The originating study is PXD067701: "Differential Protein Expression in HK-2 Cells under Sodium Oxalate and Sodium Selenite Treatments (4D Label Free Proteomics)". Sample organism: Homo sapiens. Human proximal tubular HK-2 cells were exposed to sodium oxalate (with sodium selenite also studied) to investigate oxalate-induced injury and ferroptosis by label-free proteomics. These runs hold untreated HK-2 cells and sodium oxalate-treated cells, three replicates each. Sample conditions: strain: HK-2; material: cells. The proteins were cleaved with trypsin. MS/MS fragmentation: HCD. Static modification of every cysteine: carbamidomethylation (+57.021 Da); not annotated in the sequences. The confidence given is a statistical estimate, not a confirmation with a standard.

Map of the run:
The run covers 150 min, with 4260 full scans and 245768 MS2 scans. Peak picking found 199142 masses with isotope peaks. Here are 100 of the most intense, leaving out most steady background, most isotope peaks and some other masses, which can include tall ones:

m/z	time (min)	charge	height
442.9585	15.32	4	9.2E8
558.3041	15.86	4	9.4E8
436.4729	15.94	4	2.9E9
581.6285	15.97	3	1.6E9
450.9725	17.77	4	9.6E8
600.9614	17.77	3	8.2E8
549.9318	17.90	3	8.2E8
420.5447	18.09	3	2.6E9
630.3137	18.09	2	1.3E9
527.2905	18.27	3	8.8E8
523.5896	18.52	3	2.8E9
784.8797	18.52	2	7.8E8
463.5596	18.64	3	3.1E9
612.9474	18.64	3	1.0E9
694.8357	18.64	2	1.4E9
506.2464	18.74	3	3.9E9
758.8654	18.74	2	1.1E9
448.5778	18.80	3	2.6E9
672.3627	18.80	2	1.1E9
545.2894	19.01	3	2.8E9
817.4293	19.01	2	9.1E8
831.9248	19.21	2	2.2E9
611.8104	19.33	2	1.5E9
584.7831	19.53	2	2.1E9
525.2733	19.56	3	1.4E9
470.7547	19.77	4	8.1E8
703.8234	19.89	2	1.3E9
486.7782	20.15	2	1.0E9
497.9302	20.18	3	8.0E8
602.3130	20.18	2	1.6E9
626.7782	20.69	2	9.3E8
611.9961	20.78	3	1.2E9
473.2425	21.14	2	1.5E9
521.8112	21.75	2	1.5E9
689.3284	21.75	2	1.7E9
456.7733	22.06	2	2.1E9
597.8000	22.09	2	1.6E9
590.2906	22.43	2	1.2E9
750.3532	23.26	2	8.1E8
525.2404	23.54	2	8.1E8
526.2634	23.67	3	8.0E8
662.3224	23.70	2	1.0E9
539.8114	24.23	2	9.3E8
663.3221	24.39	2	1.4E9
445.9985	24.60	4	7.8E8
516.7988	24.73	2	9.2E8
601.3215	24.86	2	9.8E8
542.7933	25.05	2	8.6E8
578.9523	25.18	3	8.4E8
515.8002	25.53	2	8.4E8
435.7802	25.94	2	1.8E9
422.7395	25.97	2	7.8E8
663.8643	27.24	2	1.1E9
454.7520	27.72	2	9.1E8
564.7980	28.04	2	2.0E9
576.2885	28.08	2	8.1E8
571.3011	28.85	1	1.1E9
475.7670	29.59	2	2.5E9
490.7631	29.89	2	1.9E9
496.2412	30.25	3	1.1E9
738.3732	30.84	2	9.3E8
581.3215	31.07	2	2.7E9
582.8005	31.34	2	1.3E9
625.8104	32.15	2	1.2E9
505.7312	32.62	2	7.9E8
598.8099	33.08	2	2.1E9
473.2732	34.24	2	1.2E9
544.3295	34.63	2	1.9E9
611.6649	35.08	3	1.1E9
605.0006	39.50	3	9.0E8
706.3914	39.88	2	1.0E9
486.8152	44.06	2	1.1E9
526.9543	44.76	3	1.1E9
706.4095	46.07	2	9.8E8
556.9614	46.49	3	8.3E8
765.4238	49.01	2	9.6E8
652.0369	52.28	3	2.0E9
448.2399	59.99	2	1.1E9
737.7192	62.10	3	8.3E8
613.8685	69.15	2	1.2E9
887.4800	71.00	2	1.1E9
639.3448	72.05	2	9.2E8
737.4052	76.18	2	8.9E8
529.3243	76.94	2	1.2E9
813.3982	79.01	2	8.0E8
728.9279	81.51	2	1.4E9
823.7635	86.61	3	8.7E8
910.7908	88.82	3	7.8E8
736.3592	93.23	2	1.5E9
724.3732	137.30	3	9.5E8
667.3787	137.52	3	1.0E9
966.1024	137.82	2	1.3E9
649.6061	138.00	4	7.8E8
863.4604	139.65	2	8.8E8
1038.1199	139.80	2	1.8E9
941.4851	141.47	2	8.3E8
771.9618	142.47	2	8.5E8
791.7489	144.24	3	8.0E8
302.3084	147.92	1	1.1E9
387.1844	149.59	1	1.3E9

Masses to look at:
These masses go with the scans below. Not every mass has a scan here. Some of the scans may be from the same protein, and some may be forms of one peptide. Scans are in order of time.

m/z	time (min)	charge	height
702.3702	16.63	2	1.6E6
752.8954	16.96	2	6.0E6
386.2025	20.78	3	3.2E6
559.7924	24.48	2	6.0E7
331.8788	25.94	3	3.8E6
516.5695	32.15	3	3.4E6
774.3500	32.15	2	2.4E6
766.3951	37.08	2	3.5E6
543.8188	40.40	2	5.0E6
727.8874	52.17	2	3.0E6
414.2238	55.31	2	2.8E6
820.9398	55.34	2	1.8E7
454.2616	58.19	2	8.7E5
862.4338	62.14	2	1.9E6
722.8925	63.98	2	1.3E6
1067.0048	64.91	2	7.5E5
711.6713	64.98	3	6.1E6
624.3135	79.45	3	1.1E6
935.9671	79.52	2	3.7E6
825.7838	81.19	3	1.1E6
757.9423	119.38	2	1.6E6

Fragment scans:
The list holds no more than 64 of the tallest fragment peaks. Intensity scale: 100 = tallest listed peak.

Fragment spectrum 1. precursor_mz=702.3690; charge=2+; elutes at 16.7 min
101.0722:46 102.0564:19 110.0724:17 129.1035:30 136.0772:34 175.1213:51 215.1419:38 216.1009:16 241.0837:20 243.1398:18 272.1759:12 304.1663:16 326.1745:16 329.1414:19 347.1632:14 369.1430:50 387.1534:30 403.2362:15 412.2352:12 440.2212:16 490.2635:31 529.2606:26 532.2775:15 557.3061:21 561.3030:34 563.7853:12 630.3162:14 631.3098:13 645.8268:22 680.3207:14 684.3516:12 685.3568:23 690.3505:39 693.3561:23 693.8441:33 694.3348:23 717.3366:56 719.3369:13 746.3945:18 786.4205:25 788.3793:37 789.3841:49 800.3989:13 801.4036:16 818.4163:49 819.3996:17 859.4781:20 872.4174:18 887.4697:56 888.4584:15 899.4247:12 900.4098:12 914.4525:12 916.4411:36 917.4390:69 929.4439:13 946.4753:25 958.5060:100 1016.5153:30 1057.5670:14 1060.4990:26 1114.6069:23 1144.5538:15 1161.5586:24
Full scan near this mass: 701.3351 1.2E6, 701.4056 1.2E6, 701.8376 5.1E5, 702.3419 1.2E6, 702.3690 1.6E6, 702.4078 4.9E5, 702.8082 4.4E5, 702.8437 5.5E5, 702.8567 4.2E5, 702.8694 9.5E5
Peak identities:
| m/z | ion |
|---|---|
| 175.1213 | y1 +R |
| 272.1759 | y2 +P |
| 557.3061 | y5 +SPT |
| 786.4205 | y7 +TQ |
| 887.4697 | y8 +T |
| 958.5060 | y9 +A |
| 1057.5670 | y10 +V |
| 1114.6069 | y11 +G |
| 347.1632 | b4 |
| 916.4411 | b10-18 |
| 917.4390 | b10-17 |
| 693.3561 | precursor-18(2+) |
| 693.8441 | precursor-17(2+) |
| 101.0722 | immonium Q |
Possible sequences:
1) STTGVATTQSPTPR: 0.99
Protein: LIM domain only protein 7 (LMO7, Q8WWI1)

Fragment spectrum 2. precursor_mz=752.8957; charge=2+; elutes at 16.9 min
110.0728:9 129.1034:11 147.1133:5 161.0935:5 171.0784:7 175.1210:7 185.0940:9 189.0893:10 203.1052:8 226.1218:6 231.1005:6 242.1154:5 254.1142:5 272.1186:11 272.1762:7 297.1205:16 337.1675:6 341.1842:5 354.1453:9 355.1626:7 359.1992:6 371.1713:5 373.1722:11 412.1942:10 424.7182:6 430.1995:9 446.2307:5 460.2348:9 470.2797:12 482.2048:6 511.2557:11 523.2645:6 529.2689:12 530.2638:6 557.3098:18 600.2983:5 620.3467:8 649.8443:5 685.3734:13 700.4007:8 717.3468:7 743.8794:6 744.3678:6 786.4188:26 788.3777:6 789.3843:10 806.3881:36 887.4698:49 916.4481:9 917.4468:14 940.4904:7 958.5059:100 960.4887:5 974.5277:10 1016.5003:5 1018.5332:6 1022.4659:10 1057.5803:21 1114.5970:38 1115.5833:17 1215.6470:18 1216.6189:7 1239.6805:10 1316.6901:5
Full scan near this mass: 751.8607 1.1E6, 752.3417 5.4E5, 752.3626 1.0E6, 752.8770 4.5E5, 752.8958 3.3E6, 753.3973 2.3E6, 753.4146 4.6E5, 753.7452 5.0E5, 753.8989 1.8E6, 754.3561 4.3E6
Relative to scan 1, this peptide measures about 101.05 Da heavier. The peaks in common include that scan's y1, y2, y5, y7, y8, y9, y10 and y11.
Peak identities:
| m/z | ion |
|---|---|
| 175.1210 | y1 +R |
| 272.1762 | y2 +P |
| 470.2797 | y4 +PT |
| 557.3098 | y5 +S |
| 685.3734 | y6 +Q |
| 786.4188 | y7 +T |
| 887.4698 | y8 +T |
| 958.5059 | y9 +A |
| 1057.5803 | y10 +V |
| 1114.5970 | y11 +G |
| 1215.6470 | y12 +T |
| 1316.6901 | y13 +T |
| 189.0893 | b2 +TS |
| 940.4904 | y9-18 |
| 649.8443 | y13-18(2+) |
| 171.0784 | b2-18 |
| 373.1722 | b4-18 |
| 430.1995 | b5-18 |
| 529.2689 | b6-18 |
| 161.0935 | a2 |
| 743.8794 | precursor-18(2+) |
| 185.0940 | int. SP |
| 203.1052 | int. TT |
| 359.1992 | int. TTGV |
Possible sequences:
1) TSTTGVATTQSPTPR: 0.99
Protein: LIM domain only protein 7 (LMO7, Q8WWI1)

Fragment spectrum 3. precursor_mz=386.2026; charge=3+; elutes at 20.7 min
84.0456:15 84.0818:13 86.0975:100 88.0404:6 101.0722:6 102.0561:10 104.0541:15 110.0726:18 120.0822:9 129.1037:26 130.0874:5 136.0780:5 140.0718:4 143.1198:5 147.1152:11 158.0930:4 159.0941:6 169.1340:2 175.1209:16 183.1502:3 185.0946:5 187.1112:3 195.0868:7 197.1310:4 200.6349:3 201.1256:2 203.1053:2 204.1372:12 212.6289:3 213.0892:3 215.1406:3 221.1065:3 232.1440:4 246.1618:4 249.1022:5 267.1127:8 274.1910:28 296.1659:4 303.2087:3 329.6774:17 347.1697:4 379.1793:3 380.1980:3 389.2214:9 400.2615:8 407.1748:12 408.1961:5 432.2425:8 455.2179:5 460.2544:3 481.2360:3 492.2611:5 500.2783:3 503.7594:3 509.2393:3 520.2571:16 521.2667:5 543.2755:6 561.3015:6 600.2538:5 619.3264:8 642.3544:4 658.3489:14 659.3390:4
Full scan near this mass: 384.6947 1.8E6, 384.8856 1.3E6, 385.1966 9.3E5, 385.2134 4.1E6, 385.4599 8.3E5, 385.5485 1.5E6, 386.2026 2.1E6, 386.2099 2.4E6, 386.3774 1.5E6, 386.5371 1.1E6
Peak identities:
| m/z | ion |
|---|---|
| 175.1209 | y1 +R |
| 274.1910 | y2 +V |
| 389.2214 | y3 +D |
| 520.2571 | y4 +M |
| 619.3264 | y5 +V |
| 213.0892 | b4(2+) |
| 158.0930 | y1-17 |
| 407.1748 | b4-18 |
| 102.0561 | a1 |
| 203.1053 | a2 |
| 380.1980 | precursor-18(3+) |
| 84.0456 | immonium E-18 |
| 86.0975 | immonium L/I |
| 88.0404 | immonium D |
| 104.0541 | immonium M |
| 110.0726 | immonium H |
Possible sequences:
1) ETGHLVMDVR: 0.99
Protein: LIM domain only protein 7 (LMO7, Q8WWI1)

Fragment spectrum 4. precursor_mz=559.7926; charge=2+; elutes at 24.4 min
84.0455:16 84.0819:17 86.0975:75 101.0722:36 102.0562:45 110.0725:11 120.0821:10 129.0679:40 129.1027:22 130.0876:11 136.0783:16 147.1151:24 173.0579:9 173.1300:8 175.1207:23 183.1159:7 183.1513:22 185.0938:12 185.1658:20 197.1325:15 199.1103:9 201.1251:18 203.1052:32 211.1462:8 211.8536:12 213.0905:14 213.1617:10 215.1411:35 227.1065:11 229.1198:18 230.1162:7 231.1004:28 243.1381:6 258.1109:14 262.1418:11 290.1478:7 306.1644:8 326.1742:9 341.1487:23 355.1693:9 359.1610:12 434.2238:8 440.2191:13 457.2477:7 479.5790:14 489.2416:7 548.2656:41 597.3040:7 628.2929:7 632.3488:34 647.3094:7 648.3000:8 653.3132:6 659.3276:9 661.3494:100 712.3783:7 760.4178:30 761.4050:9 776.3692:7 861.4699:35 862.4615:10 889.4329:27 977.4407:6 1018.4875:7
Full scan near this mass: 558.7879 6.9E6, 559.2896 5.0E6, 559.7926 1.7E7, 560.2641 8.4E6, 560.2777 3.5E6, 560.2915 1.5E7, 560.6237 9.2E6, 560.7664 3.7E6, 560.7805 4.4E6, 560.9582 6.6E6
Peak identities:
| m/z | ion |
|---|---|
| 175.1207 | y1 +R |
| 306.1644 | y2 +M |
| 434.2238 | y3 +Q |
| 548.2656 | y4 +N |
| 661.3494 | y5 +L |
| 760.4178 | y6 +V |
| 861.4699 | y7 +T |
| 129.0679 | b2 +GA |
| 258.1109 | b3 +E |
| 359.1610 | b4 +T |
| 341.1487 | b4-18 |
| 440.2191 | b5-18 |
| 101.0722 | a2 |
| 230.1162 | a3 |
| 173.1300 | int. TV-28 |
| 183.1159 | int. TV-18 |
| 185.1658 | int. VL-28 |
| 201.1251 | int. TV |
| 203.1052 | int. ET-28 |
| 213.0905 | int. ET-18 |
| 213.1617 | int. VL |
| 231.1004 | int. ET |
| 84.0455 | immonium E-18 |
| 86.0975 | immonium L/I |
| 102.0562 | immonium E |
Possible sequences:
1) GAETVLNQMR: 0.99
Protein: Heterogeneous nuclear ribonucleoprotein U-like protein 2 (HNRNPUL2, Q1KMD3)

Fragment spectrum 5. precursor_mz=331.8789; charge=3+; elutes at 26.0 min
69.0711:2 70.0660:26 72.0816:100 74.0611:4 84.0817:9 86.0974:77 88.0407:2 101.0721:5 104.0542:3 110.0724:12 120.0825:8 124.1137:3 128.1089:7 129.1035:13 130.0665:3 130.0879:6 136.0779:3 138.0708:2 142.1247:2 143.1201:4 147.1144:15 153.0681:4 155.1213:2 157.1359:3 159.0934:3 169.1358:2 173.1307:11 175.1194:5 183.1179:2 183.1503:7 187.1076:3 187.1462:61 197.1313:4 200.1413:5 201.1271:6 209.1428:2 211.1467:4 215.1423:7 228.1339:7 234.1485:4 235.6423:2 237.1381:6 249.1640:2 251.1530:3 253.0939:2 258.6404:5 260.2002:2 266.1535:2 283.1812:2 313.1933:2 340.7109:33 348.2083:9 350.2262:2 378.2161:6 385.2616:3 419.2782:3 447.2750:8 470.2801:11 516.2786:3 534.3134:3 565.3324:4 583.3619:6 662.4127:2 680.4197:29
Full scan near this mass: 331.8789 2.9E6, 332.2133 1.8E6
Peak identities:
| m/z | ion |
|---|---|
| 147.1144 | y1 +K |
| 74.0611 | y1(2+) |
| 234.1485 | y2 +S |
| 470.2801 | y4 +HV |
| 235.6423 | y4(2+) |
| 583.3619 | y5 +L |
| 680.4197 | y6 +P |
| 340.7109 | y6(2+) |
| 201.1271 | b2 +VT |
| 129.1035 | y1-18 |
| 130.0879 | y1-17 |
| 283.1812 | y5-18(2+) |
| 662.4127 | y6-18 |
| 183.1179 | b2-18 |
| 173.1307 | a2 |
| 183.1503 | int. IP-28 |
| 187.1462 | int. TI-28 |
| 197.1313 | int. TI-18 |
| 209.1428 | int. HV-28 |
| 211.1467 | int. IP |
| 215.1423 | int. TI |
| 237.1381 | int. HV |
| 251.1530 | int. LH |
| 348.2083 | int. PLH |
| 350.2262 | int. LHV |
| 447.2750 | int. PLHV |
| 534.3134 | int. PLHVS |
| 70.0660 | immonium P |
| 72.0816 | immonium V |
| 84.0817 | immonium K-17 |
| 86.0974 | immonium L/I |
| 110.0724 | immonium H |
Possible sequences:
1) VTIPLHVSK: 0.99
Protein: Raftlin (RFTN1, Q14699)

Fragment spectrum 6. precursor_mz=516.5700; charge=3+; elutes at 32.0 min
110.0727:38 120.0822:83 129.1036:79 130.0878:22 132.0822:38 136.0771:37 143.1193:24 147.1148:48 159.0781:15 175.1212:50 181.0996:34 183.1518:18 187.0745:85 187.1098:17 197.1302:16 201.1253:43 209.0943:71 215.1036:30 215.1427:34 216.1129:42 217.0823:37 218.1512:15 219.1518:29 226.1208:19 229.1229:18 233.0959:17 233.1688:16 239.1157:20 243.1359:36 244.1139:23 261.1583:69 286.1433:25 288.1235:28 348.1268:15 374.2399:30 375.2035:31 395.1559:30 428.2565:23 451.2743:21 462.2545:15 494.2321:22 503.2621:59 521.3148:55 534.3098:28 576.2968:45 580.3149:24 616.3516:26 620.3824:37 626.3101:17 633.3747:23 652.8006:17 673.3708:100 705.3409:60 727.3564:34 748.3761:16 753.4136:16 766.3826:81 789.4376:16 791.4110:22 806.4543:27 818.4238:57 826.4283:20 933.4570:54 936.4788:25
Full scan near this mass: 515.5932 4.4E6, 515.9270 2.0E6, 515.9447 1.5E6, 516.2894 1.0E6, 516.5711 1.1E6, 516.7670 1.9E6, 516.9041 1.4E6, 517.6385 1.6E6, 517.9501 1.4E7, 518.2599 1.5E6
Peak identities:
| m/z | ion |
|---|---|
| 175.1212 | y1 +R |
| 626.3101 | y5 |
| 727.3564 | y6 +T |
| 826.4283 | y7 +V |
| 652.8006 | y11(2+) |
| 244.1139 | b2 +GW |
| 110.0727 | immonium H |
Possible sequences:
1) GWDMTMVTHDQAR: 0.90
Protein: Tax1-binding protein 3 (TAX1BP3, O14907)

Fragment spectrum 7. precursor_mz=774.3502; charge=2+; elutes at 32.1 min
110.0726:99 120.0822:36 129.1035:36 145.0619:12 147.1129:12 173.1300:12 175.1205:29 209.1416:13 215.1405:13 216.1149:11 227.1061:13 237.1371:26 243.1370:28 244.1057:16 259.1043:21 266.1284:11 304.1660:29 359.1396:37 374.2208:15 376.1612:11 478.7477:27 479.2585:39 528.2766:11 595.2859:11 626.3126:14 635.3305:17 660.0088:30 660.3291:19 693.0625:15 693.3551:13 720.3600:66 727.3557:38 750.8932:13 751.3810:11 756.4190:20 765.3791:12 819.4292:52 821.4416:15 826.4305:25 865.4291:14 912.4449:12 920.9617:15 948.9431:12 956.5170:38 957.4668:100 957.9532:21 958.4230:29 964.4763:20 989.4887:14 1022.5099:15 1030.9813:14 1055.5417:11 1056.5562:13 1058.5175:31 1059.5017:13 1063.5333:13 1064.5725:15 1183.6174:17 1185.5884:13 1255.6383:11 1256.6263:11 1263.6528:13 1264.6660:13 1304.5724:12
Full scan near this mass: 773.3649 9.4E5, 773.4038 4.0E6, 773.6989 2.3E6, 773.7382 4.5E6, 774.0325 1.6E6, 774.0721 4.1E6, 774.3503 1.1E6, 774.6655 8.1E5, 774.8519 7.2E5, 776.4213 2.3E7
The same neutral mass as scan 6, in a different charge state and at about the same time. Shared peaks include scan 6's y1, y5, y6 and y7.
Peak identities:
| m/z | ion |
|---|---|
| 175.1205 | y1 +R |
| 374.2208 | y3 +QA |
| 626.3126 | y5 +HD |
| 727.3557 | y6 +T |
| 826.4305 | y7 +V |
| 957.4668 | y8 +M |
| 1058.5175 | y9 +T |
| 595.2859 | y10(2+) +M |
| 1304.5724 | y11 +D |
| 244.1057 | b2 +GW |
| 359.1396 | b3 +D |
| 216.1149 | a2 |
| 110.0726 | immonium H |
Possible sequences:
1) GWDMTMVTHDQAR: 0.99
Protein: Tax1-binding protein 3 (TAX1BP3, O14907)

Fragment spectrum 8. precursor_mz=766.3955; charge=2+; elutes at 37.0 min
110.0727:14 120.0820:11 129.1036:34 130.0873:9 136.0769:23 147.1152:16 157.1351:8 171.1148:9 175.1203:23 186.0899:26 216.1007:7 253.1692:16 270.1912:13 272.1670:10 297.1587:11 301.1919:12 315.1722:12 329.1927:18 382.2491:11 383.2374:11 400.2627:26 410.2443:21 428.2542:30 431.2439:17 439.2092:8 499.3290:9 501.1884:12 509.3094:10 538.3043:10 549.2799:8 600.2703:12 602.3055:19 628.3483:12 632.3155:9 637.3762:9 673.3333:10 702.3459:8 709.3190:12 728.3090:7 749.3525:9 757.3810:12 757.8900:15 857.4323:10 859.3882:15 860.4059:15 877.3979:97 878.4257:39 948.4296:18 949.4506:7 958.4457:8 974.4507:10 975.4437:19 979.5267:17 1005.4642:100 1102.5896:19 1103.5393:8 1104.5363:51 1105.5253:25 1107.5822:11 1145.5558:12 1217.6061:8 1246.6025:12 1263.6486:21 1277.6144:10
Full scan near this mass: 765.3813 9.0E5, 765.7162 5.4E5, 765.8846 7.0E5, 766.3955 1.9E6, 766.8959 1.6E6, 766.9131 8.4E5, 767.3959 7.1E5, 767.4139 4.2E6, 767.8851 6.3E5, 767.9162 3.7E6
Peak identities:
| m/z | ion |
|---|---|
| 147.1152 | y1 +K |
| 549.2799 | y5 |
| 709.3190 | y6 +C |
| 877.3979 | y8 +PA |
| 439.2092 | y8(2+) |
| 948.4296 | y9 +A |
| 1005.4642 | y10 +G |
| 1104.5363 | y11 +V |
| 1217.6061 | y12 +L |
| 315.1722 | b4 |
| 428.2542 | b5 +L |
| 130.0873 | y1-17 |
| 859.3882 | y8-18 |
| 297.1587 | b4-18 |
| 410.2443 | b5-18 |
| 509.3094 | b6-18 |
| 637.3762 | b8-18 |
| 129.1036 | a2 |
| 400.2627 | a5 |
| 757.3810 | precursor-18(2+) |
| 757.8900 | precursor-17(2+) |
| 171.1148 | int. GL |
| 216.1007 | int. GTG |
| 272.1670 | int. TGL |
Possible sequences:
1) VGTGLVGAPACGDVMK: 0.90
Protein: Iron-sulfur cluster assembly enzyme ISCU (ISCU, Q9H1K1)

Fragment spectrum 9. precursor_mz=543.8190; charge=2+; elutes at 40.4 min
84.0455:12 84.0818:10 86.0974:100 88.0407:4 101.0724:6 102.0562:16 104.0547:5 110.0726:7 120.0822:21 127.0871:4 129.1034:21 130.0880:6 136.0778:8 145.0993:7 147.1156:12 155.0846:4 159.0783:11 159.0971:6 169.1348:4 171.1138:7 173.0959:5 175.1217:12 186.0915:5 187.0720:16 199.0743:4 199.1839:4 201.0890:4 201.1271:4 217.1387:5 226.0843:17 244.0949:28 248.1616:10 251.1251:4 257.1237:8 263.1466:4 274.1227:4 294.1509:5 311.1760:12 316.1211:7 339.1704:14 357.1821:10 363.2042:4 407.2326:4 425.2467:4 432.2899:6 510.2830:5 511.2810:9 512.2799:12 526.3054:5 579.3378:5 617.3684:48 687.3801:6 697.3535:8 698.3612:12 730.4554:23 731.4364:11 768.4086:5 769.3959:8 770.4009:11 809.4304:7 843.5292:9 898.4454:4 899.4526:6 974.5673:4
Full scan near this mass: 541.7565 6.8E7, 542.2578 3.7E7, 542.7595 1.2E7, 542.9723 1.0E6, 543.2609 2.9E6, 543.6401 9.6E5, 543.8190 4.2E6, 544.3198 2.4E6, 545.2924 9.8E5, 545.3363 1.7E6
Peak identities:
| m/z | ion |
|---|---|
| 147.1156 | y1 +K |
| 248.1616 | y2 +T |
| 432.2899 | y4 +AL |
| 617.3684 | y6 +GQ |
| 730.4554 | y7 +L |
| 843.5292 | y8 +L |
| 244.0949 | b2 +EN |
| 357.1821 | b3 +L |
| 129.1034 | y1-18 |
| 130.0880 | y1-17 |
| 226.0843 | b2-18 |
| 339.1704 | b3-18 |
| 102.0562 | a1 |
| 171.1138 | int. LG |
| 186.0915 | int. GQ |
| 84.0455 | immonium E-18 |
| 84.0818 | immonium K-17 |
| 86.0974 | immonium L/I |
| 101.0724 | immonium Q |
Possible sequences:
1) ENLLGQALTK: 0.99
Protein: LIM domain only protein 7 (LMO7, Q8WWI1)

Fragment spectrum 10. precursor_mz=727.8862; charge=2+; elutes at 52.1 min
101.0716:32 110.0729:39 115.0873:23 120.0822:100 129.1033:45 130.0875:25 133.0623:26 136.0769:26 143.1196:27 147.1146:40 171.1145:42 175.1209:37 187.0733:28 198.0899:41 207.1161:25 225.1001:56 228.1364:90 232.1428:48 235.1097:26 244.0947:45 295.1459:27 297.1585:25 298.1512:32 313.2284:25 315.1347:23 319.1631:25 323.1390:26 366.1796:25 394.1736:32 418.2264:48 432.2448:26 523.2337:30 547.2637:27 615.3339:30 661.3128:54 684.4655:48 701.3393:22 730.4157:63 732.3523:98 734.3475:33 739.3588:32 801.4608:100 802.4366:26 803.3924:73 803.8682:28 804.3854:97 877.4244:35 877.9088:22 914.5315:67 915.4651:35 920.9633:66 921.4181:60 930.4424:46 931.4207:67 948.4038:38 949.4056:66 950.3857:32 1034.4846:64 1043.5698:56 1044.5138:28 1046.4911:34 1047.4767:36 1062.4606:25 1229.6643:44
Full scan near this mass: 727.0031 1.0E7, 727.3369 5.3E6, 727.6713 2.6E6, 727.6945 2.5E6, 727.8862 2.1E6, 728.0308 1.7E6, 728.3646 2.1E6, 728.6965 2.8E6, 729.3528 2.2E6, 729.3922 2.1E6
Peak identities:
| m/z | ion |
|---|---|
| 147.1146 | y1 +K |
| 319.1631 | y3 +GD |
| 432.2448 | y4 +I |
| 730.4157 | y7 +GLQ |
| 801.4608 | y8 +A |
| 914.5315 | y9 +I |
| 1043.5698 | y10 +E |
| 187.0733 | b2 +EG |
| 244.0947 | b3 +G |
| 129.1033 | y1-18 |
| 130.0875 | y1-17 |
| 323.1390 | b4-18 |
| 394.1736 | b5-18 |
| 877.4244 | b10-18 |
| 101.0716 | immonium Q |
Possible sequences:
1) EGGPAEIAGLQIGDK: 0.99
Protein: Tax1-binding protein 3 (TAX1BP3, O14907)

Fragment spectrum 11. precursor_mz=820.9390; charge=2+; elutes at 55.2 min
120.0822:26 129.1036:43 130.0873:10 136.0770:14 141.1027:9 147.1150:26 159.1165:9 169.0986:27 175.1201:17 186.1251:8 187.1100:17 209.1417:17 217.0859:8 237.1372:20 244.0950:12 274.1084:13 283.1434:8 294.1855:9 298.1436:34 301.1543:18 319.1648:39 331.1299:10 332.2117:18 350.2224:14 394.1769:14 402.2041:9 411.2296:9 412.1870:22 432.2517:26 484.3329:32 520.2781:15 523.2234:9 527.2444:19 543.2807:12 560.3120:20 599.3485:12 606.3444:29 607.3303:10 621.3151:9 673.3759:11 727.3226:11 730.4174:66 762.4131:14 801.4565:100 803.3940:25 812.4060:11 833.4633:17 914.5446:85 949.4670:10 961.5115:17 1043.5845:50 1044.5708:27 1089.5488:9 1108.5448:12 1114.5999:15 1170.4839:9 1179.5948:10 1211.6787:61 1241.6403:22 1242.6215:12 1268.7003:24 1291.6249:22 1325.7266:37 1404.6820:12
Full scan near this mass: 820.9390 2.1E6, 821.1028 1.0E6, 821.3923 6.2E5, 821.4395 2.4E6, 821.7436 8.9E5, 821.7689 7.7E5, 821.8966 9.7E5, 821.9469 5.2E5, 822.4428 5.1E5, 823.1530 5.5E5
Against scan 10, this peptide measures about 186.11 Da heavier. Shared peaks include that scan's y1, y3, y4, y7, y8, y9 and y10.
Peak identities:
| m/z | ion |
|---|---|
| 147.1150 | y1 +K |
| 319.1648 | y3 +GD |
| 432.2517 | y4 +I |
| 560.3120 | y5 +Q |
| 730.4174 | y7 +GL |
| 801.4565 | y8 +A |
| 914.5446 | y9 +I |
| 1043.5845 | y10 +E |
| 1211.6787 | y12 +PA |
| 606.3444 | y12(2+) |
| 1268.7003 | y13 +G |
| 1325.7266 | y14 +G |
| 187.1100 | b2 +VS |
| 527.2444 | b6 |
| 129.1036 | y1-18 |
| 130.0873 | y1-17 |
| 301.1543 | y3-18 |
| 543.2807 | y5-17 |
| 169.0986 | b2-18 |
| 298.1436 | b3-18 |
| 412.1870 | b5-18 |
| 159.1165 | a2 |
| 217.0859 | int. SE |
| 244.0950 | int. EGG |
| 274.1084 | int. SEG |
| 283.1434 | int. GGPA |
| 331.1299 | int. SEGG |
| 411.2296 | int. PAEI |
Possible sequences:
1) VSEGGPAEIAGLQIGDK: 0.99
Protein: Tax1-binding protein 3 (TAX1BP3, O14907)

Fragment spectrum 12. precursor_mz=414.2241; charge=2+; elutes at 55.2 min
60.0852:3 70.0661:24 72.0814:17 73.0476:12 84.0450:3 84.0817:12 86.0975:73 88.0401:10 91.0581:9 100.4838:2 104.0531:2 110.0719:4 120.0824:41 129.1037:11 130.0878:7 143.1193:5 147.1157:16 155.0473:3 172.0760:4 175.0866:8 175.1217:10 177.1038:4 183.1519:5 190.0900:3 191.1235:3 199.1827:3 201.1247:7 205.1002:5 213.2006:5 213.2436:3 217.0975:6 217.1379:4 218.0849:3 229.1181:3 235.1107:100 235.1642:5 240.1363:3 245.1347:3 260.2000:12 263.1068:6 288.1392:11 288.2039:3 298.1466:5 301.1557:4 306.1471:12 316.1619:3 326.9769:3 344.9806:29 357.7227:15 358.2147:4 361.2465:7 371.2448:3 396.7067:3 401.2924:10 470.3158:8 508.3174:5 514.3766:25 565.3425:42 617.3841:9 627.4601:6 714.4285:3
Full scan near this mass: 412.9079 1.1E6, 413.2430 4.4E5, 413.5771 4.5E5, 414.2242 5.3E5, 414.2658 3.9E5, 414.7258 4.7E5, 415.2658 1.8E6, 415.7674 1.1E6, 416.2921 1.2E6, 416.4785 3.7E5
Peak identities:
| m/z | ion |
|---|---|
| 147.1157 | y1 +K |
| 260.2000 | y2 +I |
| 361.2465 | y3 +T |
| 508.3174 | y4 +F |
| 565.3425 | y5 +G |
| 263.1068 | b2 +DF |
| 129.1037 | y1-18 |
| 130.0878 | y1-17 |
| 88.0401 | a1 |
| 235.1107 | a2 |
| 177.1038 | int. FG-28 |
| 205.1002 | int. FG |
| 288.1392 | int. GFT-18 |
| 306.1471 | int. GFT |
| 84.0817 | immonium K-17 |
| 86.0975 | immonium L/I |
| 120.0824 | immonium F |
Possible sequences:
1) DFGFTIK: 0.98
Protein: LIM domain only protein 7 (LMO7, Q8WWI1)

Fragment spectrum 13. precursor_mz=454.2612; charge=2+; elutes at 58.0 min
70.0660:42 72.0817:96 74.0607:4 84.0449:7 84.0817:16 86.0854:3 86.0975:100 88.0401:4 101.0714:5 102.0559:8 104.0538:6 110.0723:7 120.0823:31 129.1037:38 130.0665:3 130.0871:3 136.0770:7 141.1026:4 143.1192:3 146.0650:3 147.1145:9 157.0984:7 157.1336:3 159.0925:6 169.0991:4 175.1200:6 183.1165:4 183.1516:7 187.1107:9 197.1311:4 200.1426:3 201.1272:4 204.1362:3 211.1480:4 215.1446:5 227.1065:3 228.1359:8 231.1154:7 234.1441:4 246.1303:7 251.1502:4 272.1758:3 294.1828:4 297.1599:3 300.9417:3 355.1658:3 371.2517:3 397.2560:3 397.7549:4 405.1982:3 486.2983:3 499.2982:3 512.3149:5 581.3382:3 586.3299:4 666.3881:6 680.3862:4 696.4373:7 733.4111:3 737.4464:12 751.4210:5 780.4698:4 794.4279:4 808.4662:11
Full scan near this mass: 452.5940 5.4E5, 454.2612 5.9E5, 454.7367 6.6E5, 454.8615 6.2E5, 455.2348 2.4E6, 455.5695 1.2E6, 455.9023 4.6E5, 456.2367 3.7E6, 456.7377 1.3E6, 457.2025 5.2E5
Peak identities: no assignments
Possible sequences: none found

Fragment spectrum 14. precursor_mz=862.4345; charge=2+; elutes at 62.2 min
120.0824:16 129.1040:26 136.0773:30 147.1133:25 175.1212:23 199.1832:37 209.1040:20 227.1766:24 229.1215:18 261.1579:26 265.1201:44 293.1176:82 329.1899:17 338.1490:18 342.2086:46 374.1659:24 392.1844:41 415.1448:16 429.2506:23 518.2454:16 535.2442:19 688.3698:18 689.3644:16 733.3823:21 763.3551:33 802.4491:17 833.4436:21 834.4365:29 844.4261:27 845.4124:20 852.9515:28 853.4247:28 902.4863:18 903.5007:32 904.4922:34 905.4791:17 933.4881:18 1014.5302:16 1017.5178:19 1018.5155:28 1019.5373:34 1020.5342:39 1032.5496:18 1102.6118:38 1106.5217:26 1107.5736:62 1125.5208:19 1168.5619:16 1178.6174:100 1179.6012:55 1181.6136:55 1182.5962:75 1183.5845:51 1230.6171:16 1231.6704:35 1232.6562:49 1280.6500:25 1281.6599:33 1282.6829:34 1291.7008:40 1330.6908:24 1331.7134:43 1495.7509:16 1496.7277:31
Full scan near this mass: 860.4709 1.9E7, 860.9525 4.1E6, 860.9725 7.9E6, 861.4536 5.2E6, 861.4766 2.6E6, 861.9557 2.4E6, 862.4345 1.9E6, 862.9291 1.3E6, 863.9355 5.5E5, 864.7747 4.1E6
Peak identities:
| m/z | ion |
|---|---|
| 147.1133 | y1 +K |
| 733.3823 | y6 |
| 933.4881 | y8 +SL |
| 1020.5342 | y9 +S |
| 1107.5736 | y10 +S |
| 1178.6174 | y11 +A |
| 1291.7008 | y12 +I |
| 129.1040 | y1-18 |
| 415.1448 | b5-18 |
| 853.4247 | precursor-18(2+) |
Possible sequences:
1) GCGSAIASSSLATEWVK: 0.90
Protein: Iron-sulfur cluster assembly enzyme ISCU (ISCU, Q9H1K1)

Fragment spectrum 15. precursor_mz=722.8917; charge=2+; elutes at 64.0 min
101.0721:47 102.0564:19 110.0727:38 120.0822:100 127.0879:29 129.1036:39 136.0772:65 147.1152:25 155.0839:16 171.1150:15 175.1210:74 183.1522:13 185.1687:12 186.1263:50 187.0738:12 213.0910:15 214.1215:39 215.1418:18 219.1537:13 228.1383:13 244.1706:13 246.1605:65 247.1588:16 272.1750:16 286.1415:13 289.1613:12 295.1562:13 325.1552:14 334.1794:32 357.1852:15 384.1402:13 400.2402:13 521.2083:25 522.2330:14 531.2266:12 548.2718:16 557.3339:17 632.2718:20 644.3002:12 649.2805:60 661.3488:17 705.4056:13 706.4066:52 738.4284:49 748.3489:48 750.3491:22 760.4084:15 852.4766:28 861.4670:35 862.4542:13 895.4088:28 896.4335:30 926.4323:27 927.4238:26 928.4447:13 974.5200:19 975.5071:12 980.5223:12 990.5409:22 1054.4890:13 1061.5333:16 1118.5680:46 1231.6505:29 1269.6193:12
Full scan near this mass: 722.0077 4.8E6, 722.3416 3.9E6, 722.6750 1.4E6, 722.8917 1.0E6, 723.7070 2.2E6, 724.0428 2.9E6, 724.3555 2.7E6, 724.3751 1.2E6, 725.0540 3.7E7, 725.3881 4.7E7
Compared with scan 4, this peptide measures about 326.20 Da heavier. Recurring here: that scan's y1, y4, y5, y6 and y7.
Peak identities:
| m/z | ion |
|---|---|
| 175.1210 | y1 +R |
| 548.2718 | y4 +NQM |
| 661.3488 | y5 +L |
| 760.4084 | y6 +V |
| 861.4670 | y7 +T |
| 1061.5333 | y9 +AE |
| 1118.5680 | y10 +G |
| 1231.6505 | y11 +L |
| 214.1215 | b2 +NV |
| 531.2266 | y4-17 |
| 186.1263 | a2 |
| 101.0721 | immonium Q |
| 102.0564 | immonium E |
Possible sequences:
1) NVLGAETVLNQMR: 0.99
Protein: Heterogeneous nuclear ribonucleoprotein U-like protein 2 (HNRNPUL2, Q1KMD3)

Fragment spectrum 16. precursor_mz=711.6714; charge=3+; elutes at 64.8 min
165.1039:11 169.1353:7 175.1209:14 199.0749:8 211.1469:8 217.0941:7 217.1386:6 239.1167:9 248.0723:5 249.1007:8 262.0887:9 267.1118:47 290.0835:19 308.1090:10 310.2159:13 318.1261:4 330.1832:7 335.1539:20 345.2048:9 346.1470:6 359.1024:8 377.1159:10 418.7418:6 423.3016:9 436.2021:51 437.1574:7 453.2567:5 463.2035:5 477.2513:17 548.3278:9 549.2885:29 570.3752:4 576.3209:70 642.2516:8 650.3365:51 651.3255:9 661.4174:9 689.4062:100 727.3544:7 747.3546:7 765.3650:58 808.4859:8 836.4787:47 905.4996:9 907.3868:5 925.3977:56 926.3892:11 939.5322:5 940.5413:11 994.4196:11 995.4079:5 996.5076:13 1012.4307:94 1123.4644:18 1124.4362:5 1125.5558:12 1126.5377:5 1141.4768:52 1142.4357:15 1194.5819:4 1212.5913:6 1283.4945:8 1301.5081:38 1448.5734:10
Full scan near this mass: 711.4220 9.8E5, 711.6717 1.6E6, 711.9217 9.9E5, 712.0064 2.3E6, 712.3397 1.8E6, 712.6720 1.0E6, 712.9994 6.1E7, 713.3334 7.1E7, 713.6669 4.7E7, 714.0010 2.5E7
Peak identities:
| m/z | ion |
|---|---|
| 175.1209 | y1 +R |
| 727.3544 | y6 |
| 217.1386 | a2 |
Possible sequences:
1) IMQVNGWDMTMVTHDQAR: 0.60
2) something else: 0.40
Protein: Tax1-binding protein 3 (TAX1BP3, O14907), if the peptide is right

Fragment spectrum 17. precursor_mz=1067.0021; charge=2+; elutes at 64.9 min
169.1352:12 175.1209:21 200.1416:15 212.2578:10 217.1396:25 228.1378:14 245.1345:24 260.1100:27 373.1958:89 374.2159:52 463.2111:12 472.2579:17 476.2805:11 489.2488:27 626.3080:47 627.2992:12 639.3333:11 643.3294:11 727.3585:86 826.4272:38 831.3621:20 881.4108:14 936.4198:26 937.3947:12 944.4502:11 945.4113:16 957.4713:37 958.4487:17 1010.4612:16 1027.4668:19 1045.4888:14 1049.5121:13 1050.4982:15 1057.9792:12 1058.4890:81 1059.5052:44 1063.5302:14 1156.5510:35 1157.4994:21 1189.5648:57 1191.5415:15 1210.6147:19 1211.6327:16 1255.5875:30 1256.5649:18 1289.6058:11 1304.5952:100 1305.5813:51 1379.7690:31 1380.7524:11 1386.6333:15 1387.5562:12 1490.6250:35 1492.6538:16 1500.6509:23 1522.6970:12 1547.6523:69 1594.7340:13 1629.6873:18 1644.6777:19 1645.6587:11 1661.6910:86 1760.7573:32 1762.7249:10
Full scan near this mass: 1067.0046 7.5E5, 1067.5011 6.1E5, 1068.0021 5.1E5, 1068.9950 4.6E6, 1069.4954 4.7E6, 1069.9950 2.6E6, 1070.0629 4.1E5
Relative to scan 6, the neutral mass is about 585.30 Da heavier. Shared peaks include that scan's y1, y5, y6 and y7.
Peak identities:
| m/z | ion |
|---|---|
| 175.1209 | y1 +R |
| 374.2159 | y3 +QA |
| 489.2488 | y4 +D |
| 626.3080 | y5 +H |
| 727.3585 | y6 +T |
| 826.4272 | y7 +V |
| 957.4713 | y8 +M |
| 1058.4890 | y9 +T |
| 1189.5648 | y10 +M |
| 1304.5952 | y11 +D |
| 1490.6250 | y12 +W |
| 1547.6523 | y13 +G |
| 1661.6910 | y14 +N |
| 831.3621 | y14(2+) |
| 1760.7573 | y15 +V |
| 1010.4612 | y17(2+) +MQ |
| 245.1345 | b2 +IM |
| 373.1958 | b3 +Q |
| 472.2579 | b4 +V |
| 643.3294 | b6 +NG |
| 944.4502 | b8 +WD |
| 1644.6777 | y14-17 |
| 936.4198 | y16-17(2+) |
| 217.1396 | a2 |
| 1057.9792 | precursor-18(2+) |
| 200.1416 | int. QV-28 |
| 228.1378 | int. QV |
| 260.1100 | int. MQ |
| 463.2111 | int. MTMV |
Possible sequences:
1) IMQVNGWDMTMVTHDQAR: 0.99
Protein: Tax1-binding protein 3 (TAX1BP3, O14907)

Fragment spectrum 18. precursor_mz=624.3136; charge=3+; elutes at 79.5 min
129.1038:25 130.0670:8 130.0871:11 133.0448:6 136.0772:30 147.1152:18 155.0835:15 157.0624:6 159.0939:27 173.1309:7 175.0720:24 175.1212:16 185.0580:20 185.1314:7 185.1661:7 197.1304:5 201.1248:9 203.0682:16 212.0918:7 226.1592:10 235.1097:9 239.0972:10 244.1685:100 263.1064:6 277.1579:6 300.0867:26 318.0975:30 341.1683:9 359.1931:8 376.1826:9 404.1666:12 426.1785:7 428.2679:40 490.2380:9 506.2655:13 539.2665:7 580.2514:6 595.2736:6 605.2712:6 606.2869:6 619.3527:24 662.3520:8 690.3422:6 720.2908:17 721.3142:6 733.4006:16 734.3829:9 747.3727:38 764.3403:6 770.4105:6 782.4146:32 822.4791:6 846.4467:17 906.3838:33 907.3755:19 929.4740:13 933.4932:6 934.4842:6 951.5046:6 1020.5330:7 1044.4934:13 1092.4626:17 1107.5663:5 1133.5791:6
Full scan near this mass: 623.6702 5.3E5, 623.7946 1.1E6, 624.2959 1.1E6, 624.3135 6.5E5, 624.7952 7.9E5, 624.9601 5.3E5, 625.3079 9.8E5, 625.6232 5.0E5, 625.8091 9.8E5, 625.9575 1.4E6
Against scan 14, this peptide measures about 147.06 Da heavier. Recurring here: scan 14's y1, y8, y9 and y10.
Peak identities:
| m/z | ion |
|---|---|
| 147.1152 | y1 +K |
| 662.3520 | y5 |
| 733.4006 | y6 +A |
| 933.4932 | y8 +SL |
| 1020.5330 | y9 +S |
| 1107.5663 | y10 +S |
| 764.3403 | b8 |
| 129.1038 | y1-18 |
| 130.0871 | y1-17 |
| 133.0448 | immonium C(cam) |
| 159.0939 | immonium W |
Possible sequences:
1) FGCGSAIASSSLATEWVK: 0.90
Protein: Iron-sulfur cluster assembly enzyme ISCU (ISCU, Q9H1K1)

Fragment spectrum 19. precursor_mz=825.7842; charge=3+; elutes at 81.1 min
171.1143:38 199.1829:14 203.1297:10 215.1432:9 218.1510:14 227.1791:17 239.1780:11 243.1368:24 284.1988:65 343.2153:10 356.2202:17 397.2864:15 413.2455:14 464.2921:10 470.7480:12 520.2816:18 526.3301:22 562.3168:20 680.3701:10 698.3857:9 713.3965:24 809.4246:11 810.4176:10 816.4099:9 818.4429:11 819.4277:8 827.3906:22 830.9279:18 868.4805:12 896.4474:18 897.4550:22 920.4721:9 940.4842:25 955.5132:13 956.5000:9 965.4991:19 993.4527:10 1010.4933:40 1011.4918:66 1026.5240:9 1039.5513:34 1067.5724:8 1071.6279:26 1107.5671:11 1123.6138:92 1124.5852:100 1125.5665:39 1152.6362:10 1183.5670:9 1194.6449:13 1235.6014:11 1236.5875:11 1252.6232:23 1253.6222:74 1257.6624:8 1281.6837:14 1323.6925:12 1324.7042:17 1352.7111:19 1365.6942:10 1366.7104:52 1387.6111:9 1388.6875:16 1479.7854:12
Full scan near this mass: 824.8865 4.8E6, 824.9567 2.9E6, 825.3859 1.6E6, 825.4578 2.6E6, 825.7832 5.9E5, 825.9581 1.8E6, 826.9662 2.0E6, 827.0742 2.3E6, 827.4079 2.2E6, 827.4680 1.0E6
Peak identities:
| m/z | ion |
|---|---|
| 343.2153 | y3 +PAR |
| 698.3857 | y6 +AFH |
| 868.4805 | y8 +GL |
| 955.5132 | y9 +S |
| 1123.6138 | y11 +PA |
| 562.3168 | y11(2+) |
| 1194.6449 | y12 +A |
| 1323.6925 | y13 +E |
| 827.3906 | b7 |
| 940.4842 | b8 +I |
| 470.7480 | b8(2+) |
| 1039.5513 | b9 +V |
| 520.2816 | b9(2+) |
| 1152.6362 | b10 +L |
| 1281.6837 | b11 +E |
| 1352.7111 | b12 +A |
| 413.2455 | int. VLEA |
| 1324.7042 | y13+i |
Possible sequences:
1) IRDTPEDIVLEAPASGLAFHPAR: 0.90
Protein: WD repeat-containing protein 55 (WDR55, Q9H6Y2)

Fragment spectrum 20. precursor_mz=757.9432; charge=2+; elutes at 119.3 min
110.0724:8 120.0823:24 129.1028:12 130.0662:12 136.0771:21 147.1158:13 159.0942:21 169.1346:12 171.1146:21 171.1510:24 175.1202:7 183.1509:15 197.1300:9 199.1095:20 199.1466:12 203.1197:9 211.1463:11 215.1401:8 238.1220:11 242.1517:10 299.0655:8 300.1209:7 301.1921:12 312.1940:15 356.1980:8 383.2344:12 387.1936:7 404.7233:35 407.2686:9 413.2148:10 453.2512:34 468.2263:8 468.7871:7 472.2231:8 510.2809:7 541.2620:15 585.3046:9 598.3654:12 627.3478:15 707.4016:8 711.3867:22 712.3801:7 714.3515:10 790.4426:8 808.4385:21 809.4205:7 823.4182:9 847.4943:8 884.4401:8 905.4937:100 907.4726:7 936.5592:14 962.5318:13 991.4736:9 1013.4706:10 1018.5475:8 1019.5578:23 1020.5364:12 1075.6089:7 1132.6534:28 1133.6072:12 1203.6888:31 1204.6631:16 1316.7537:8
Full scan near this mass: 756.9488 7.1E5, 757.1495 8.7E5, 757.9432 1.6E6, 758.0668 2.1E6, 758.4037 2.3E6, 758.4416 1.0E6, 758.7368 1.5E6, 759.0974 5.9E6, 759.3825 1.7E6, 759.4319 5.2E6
Peak identities:
| m/z | ion |
|---|---|
| 147.1158 | y1 +K |
| 407.2686 | y3 +FL |
| 847.4943 | y7 |
| 962.5318 | y8 +D |
| 1075.6089 | y9 +L |
| 1132.6534 | y10 +G |
| 1203.6888 | y11 +A |
| 1316.7537 | y12 +I |
| 707.4016 | y13(2+) +P |
| 199.1095 | b2 +TP |
| 312.1940 | b3 +I |
| 383.2344 | b4 +A |
| 129.1028 | y1-18 |
| 171.1146 | a2 |
| 242.1517 | int. IAG |
| 120.0823 | immonium F |
Possible sequences:
1) TPIAGLDNINVFLK: 0.99
Protein: LIM domain only protein 7 (LMO7, Q8WWI1)

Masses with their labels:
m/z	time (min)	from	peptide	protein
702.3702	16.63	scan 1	STTGVATTQSPTPR	LMO7
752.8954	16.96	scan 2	TSTTGVATTQSPTPR	LMO7
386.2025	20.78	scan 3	ETGHLVMDVR	LMO7
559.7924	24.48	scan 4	GAETVLNQMR	HNRNPUL2
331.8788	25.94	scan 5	VTIPLHVSK	RFTN1
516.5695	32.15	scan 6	GWDMTMVTHDQAR	TAX1BP3
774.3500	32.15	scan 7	GWDMTMVTHDQAR	TAX1BP3
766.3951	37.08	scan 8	VGTGLVGAPACGDVMK	ISCU
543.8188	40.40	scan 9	ENLLGQALTK	LMO7
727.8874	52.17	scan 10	EGGPAEIAGLQIGDK	TAX1BP3
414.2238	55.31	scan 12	DFGFTIK	LMO7
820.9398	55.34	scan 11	VSEGGPAEIAGLQIGDK	TAX1BP3
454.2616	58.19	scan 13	not assigned	-
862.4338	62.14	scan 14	GCGSAIASSSLATEWVK	ISCU
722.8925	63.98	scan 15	NVLGAETVLNQMR	HNRNPUL2
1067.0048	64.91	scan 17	IMQVNGWDMTMVTHDQAR	TAX1BP3
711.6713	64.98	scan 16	IMQVNGWDMTMVTHDQAR (uncertain)	TAX1BP3, if the peptide is right
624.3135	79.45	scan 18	FGCGSAIASSSLATEWVK	ISCU
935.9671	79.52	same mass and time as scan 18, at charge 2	FGCGSAIASSSLATEWVK	ISCU
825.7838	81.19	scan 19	IRDTPEDIVLEAPASGLAFHPAR	WDR55
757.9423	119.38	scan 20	TPIAGLDNINVFLK	LMO7

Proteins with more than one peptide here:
- Scans 1, 2, 3, 9, 12 and 20: 6 peptides of LIM domain only protein 7 (LMO7, Q8WWI1). These scans cover residues 117-130, 197-206, 1054-1060, 1113-1122 and 1576-1590 of its 1683 residues.
- Scans 4 and 15: 2 peptides of Heterogeneous nuclear ribonucleoprotein U-like protein 2 (HNRNPUL2, Q1KMD3). These scans cover residues 482-494 of its 747 residues.
- Scans 6, 7, 10, 11 and 17: 4 peptides of Tax1-binding protein 3 (TAX1BP3, O14907). These scans cover residues 60-94 of its 124 residues. Scan 16 may belong here too.
- Scans 8, 14 and 18: 3 peptides of Iron-sulfur cluster assembly enzyme ISCU (ISCU, Q9H1K1). These scans cover residues 59-74 and 93-110 of its 167 residues.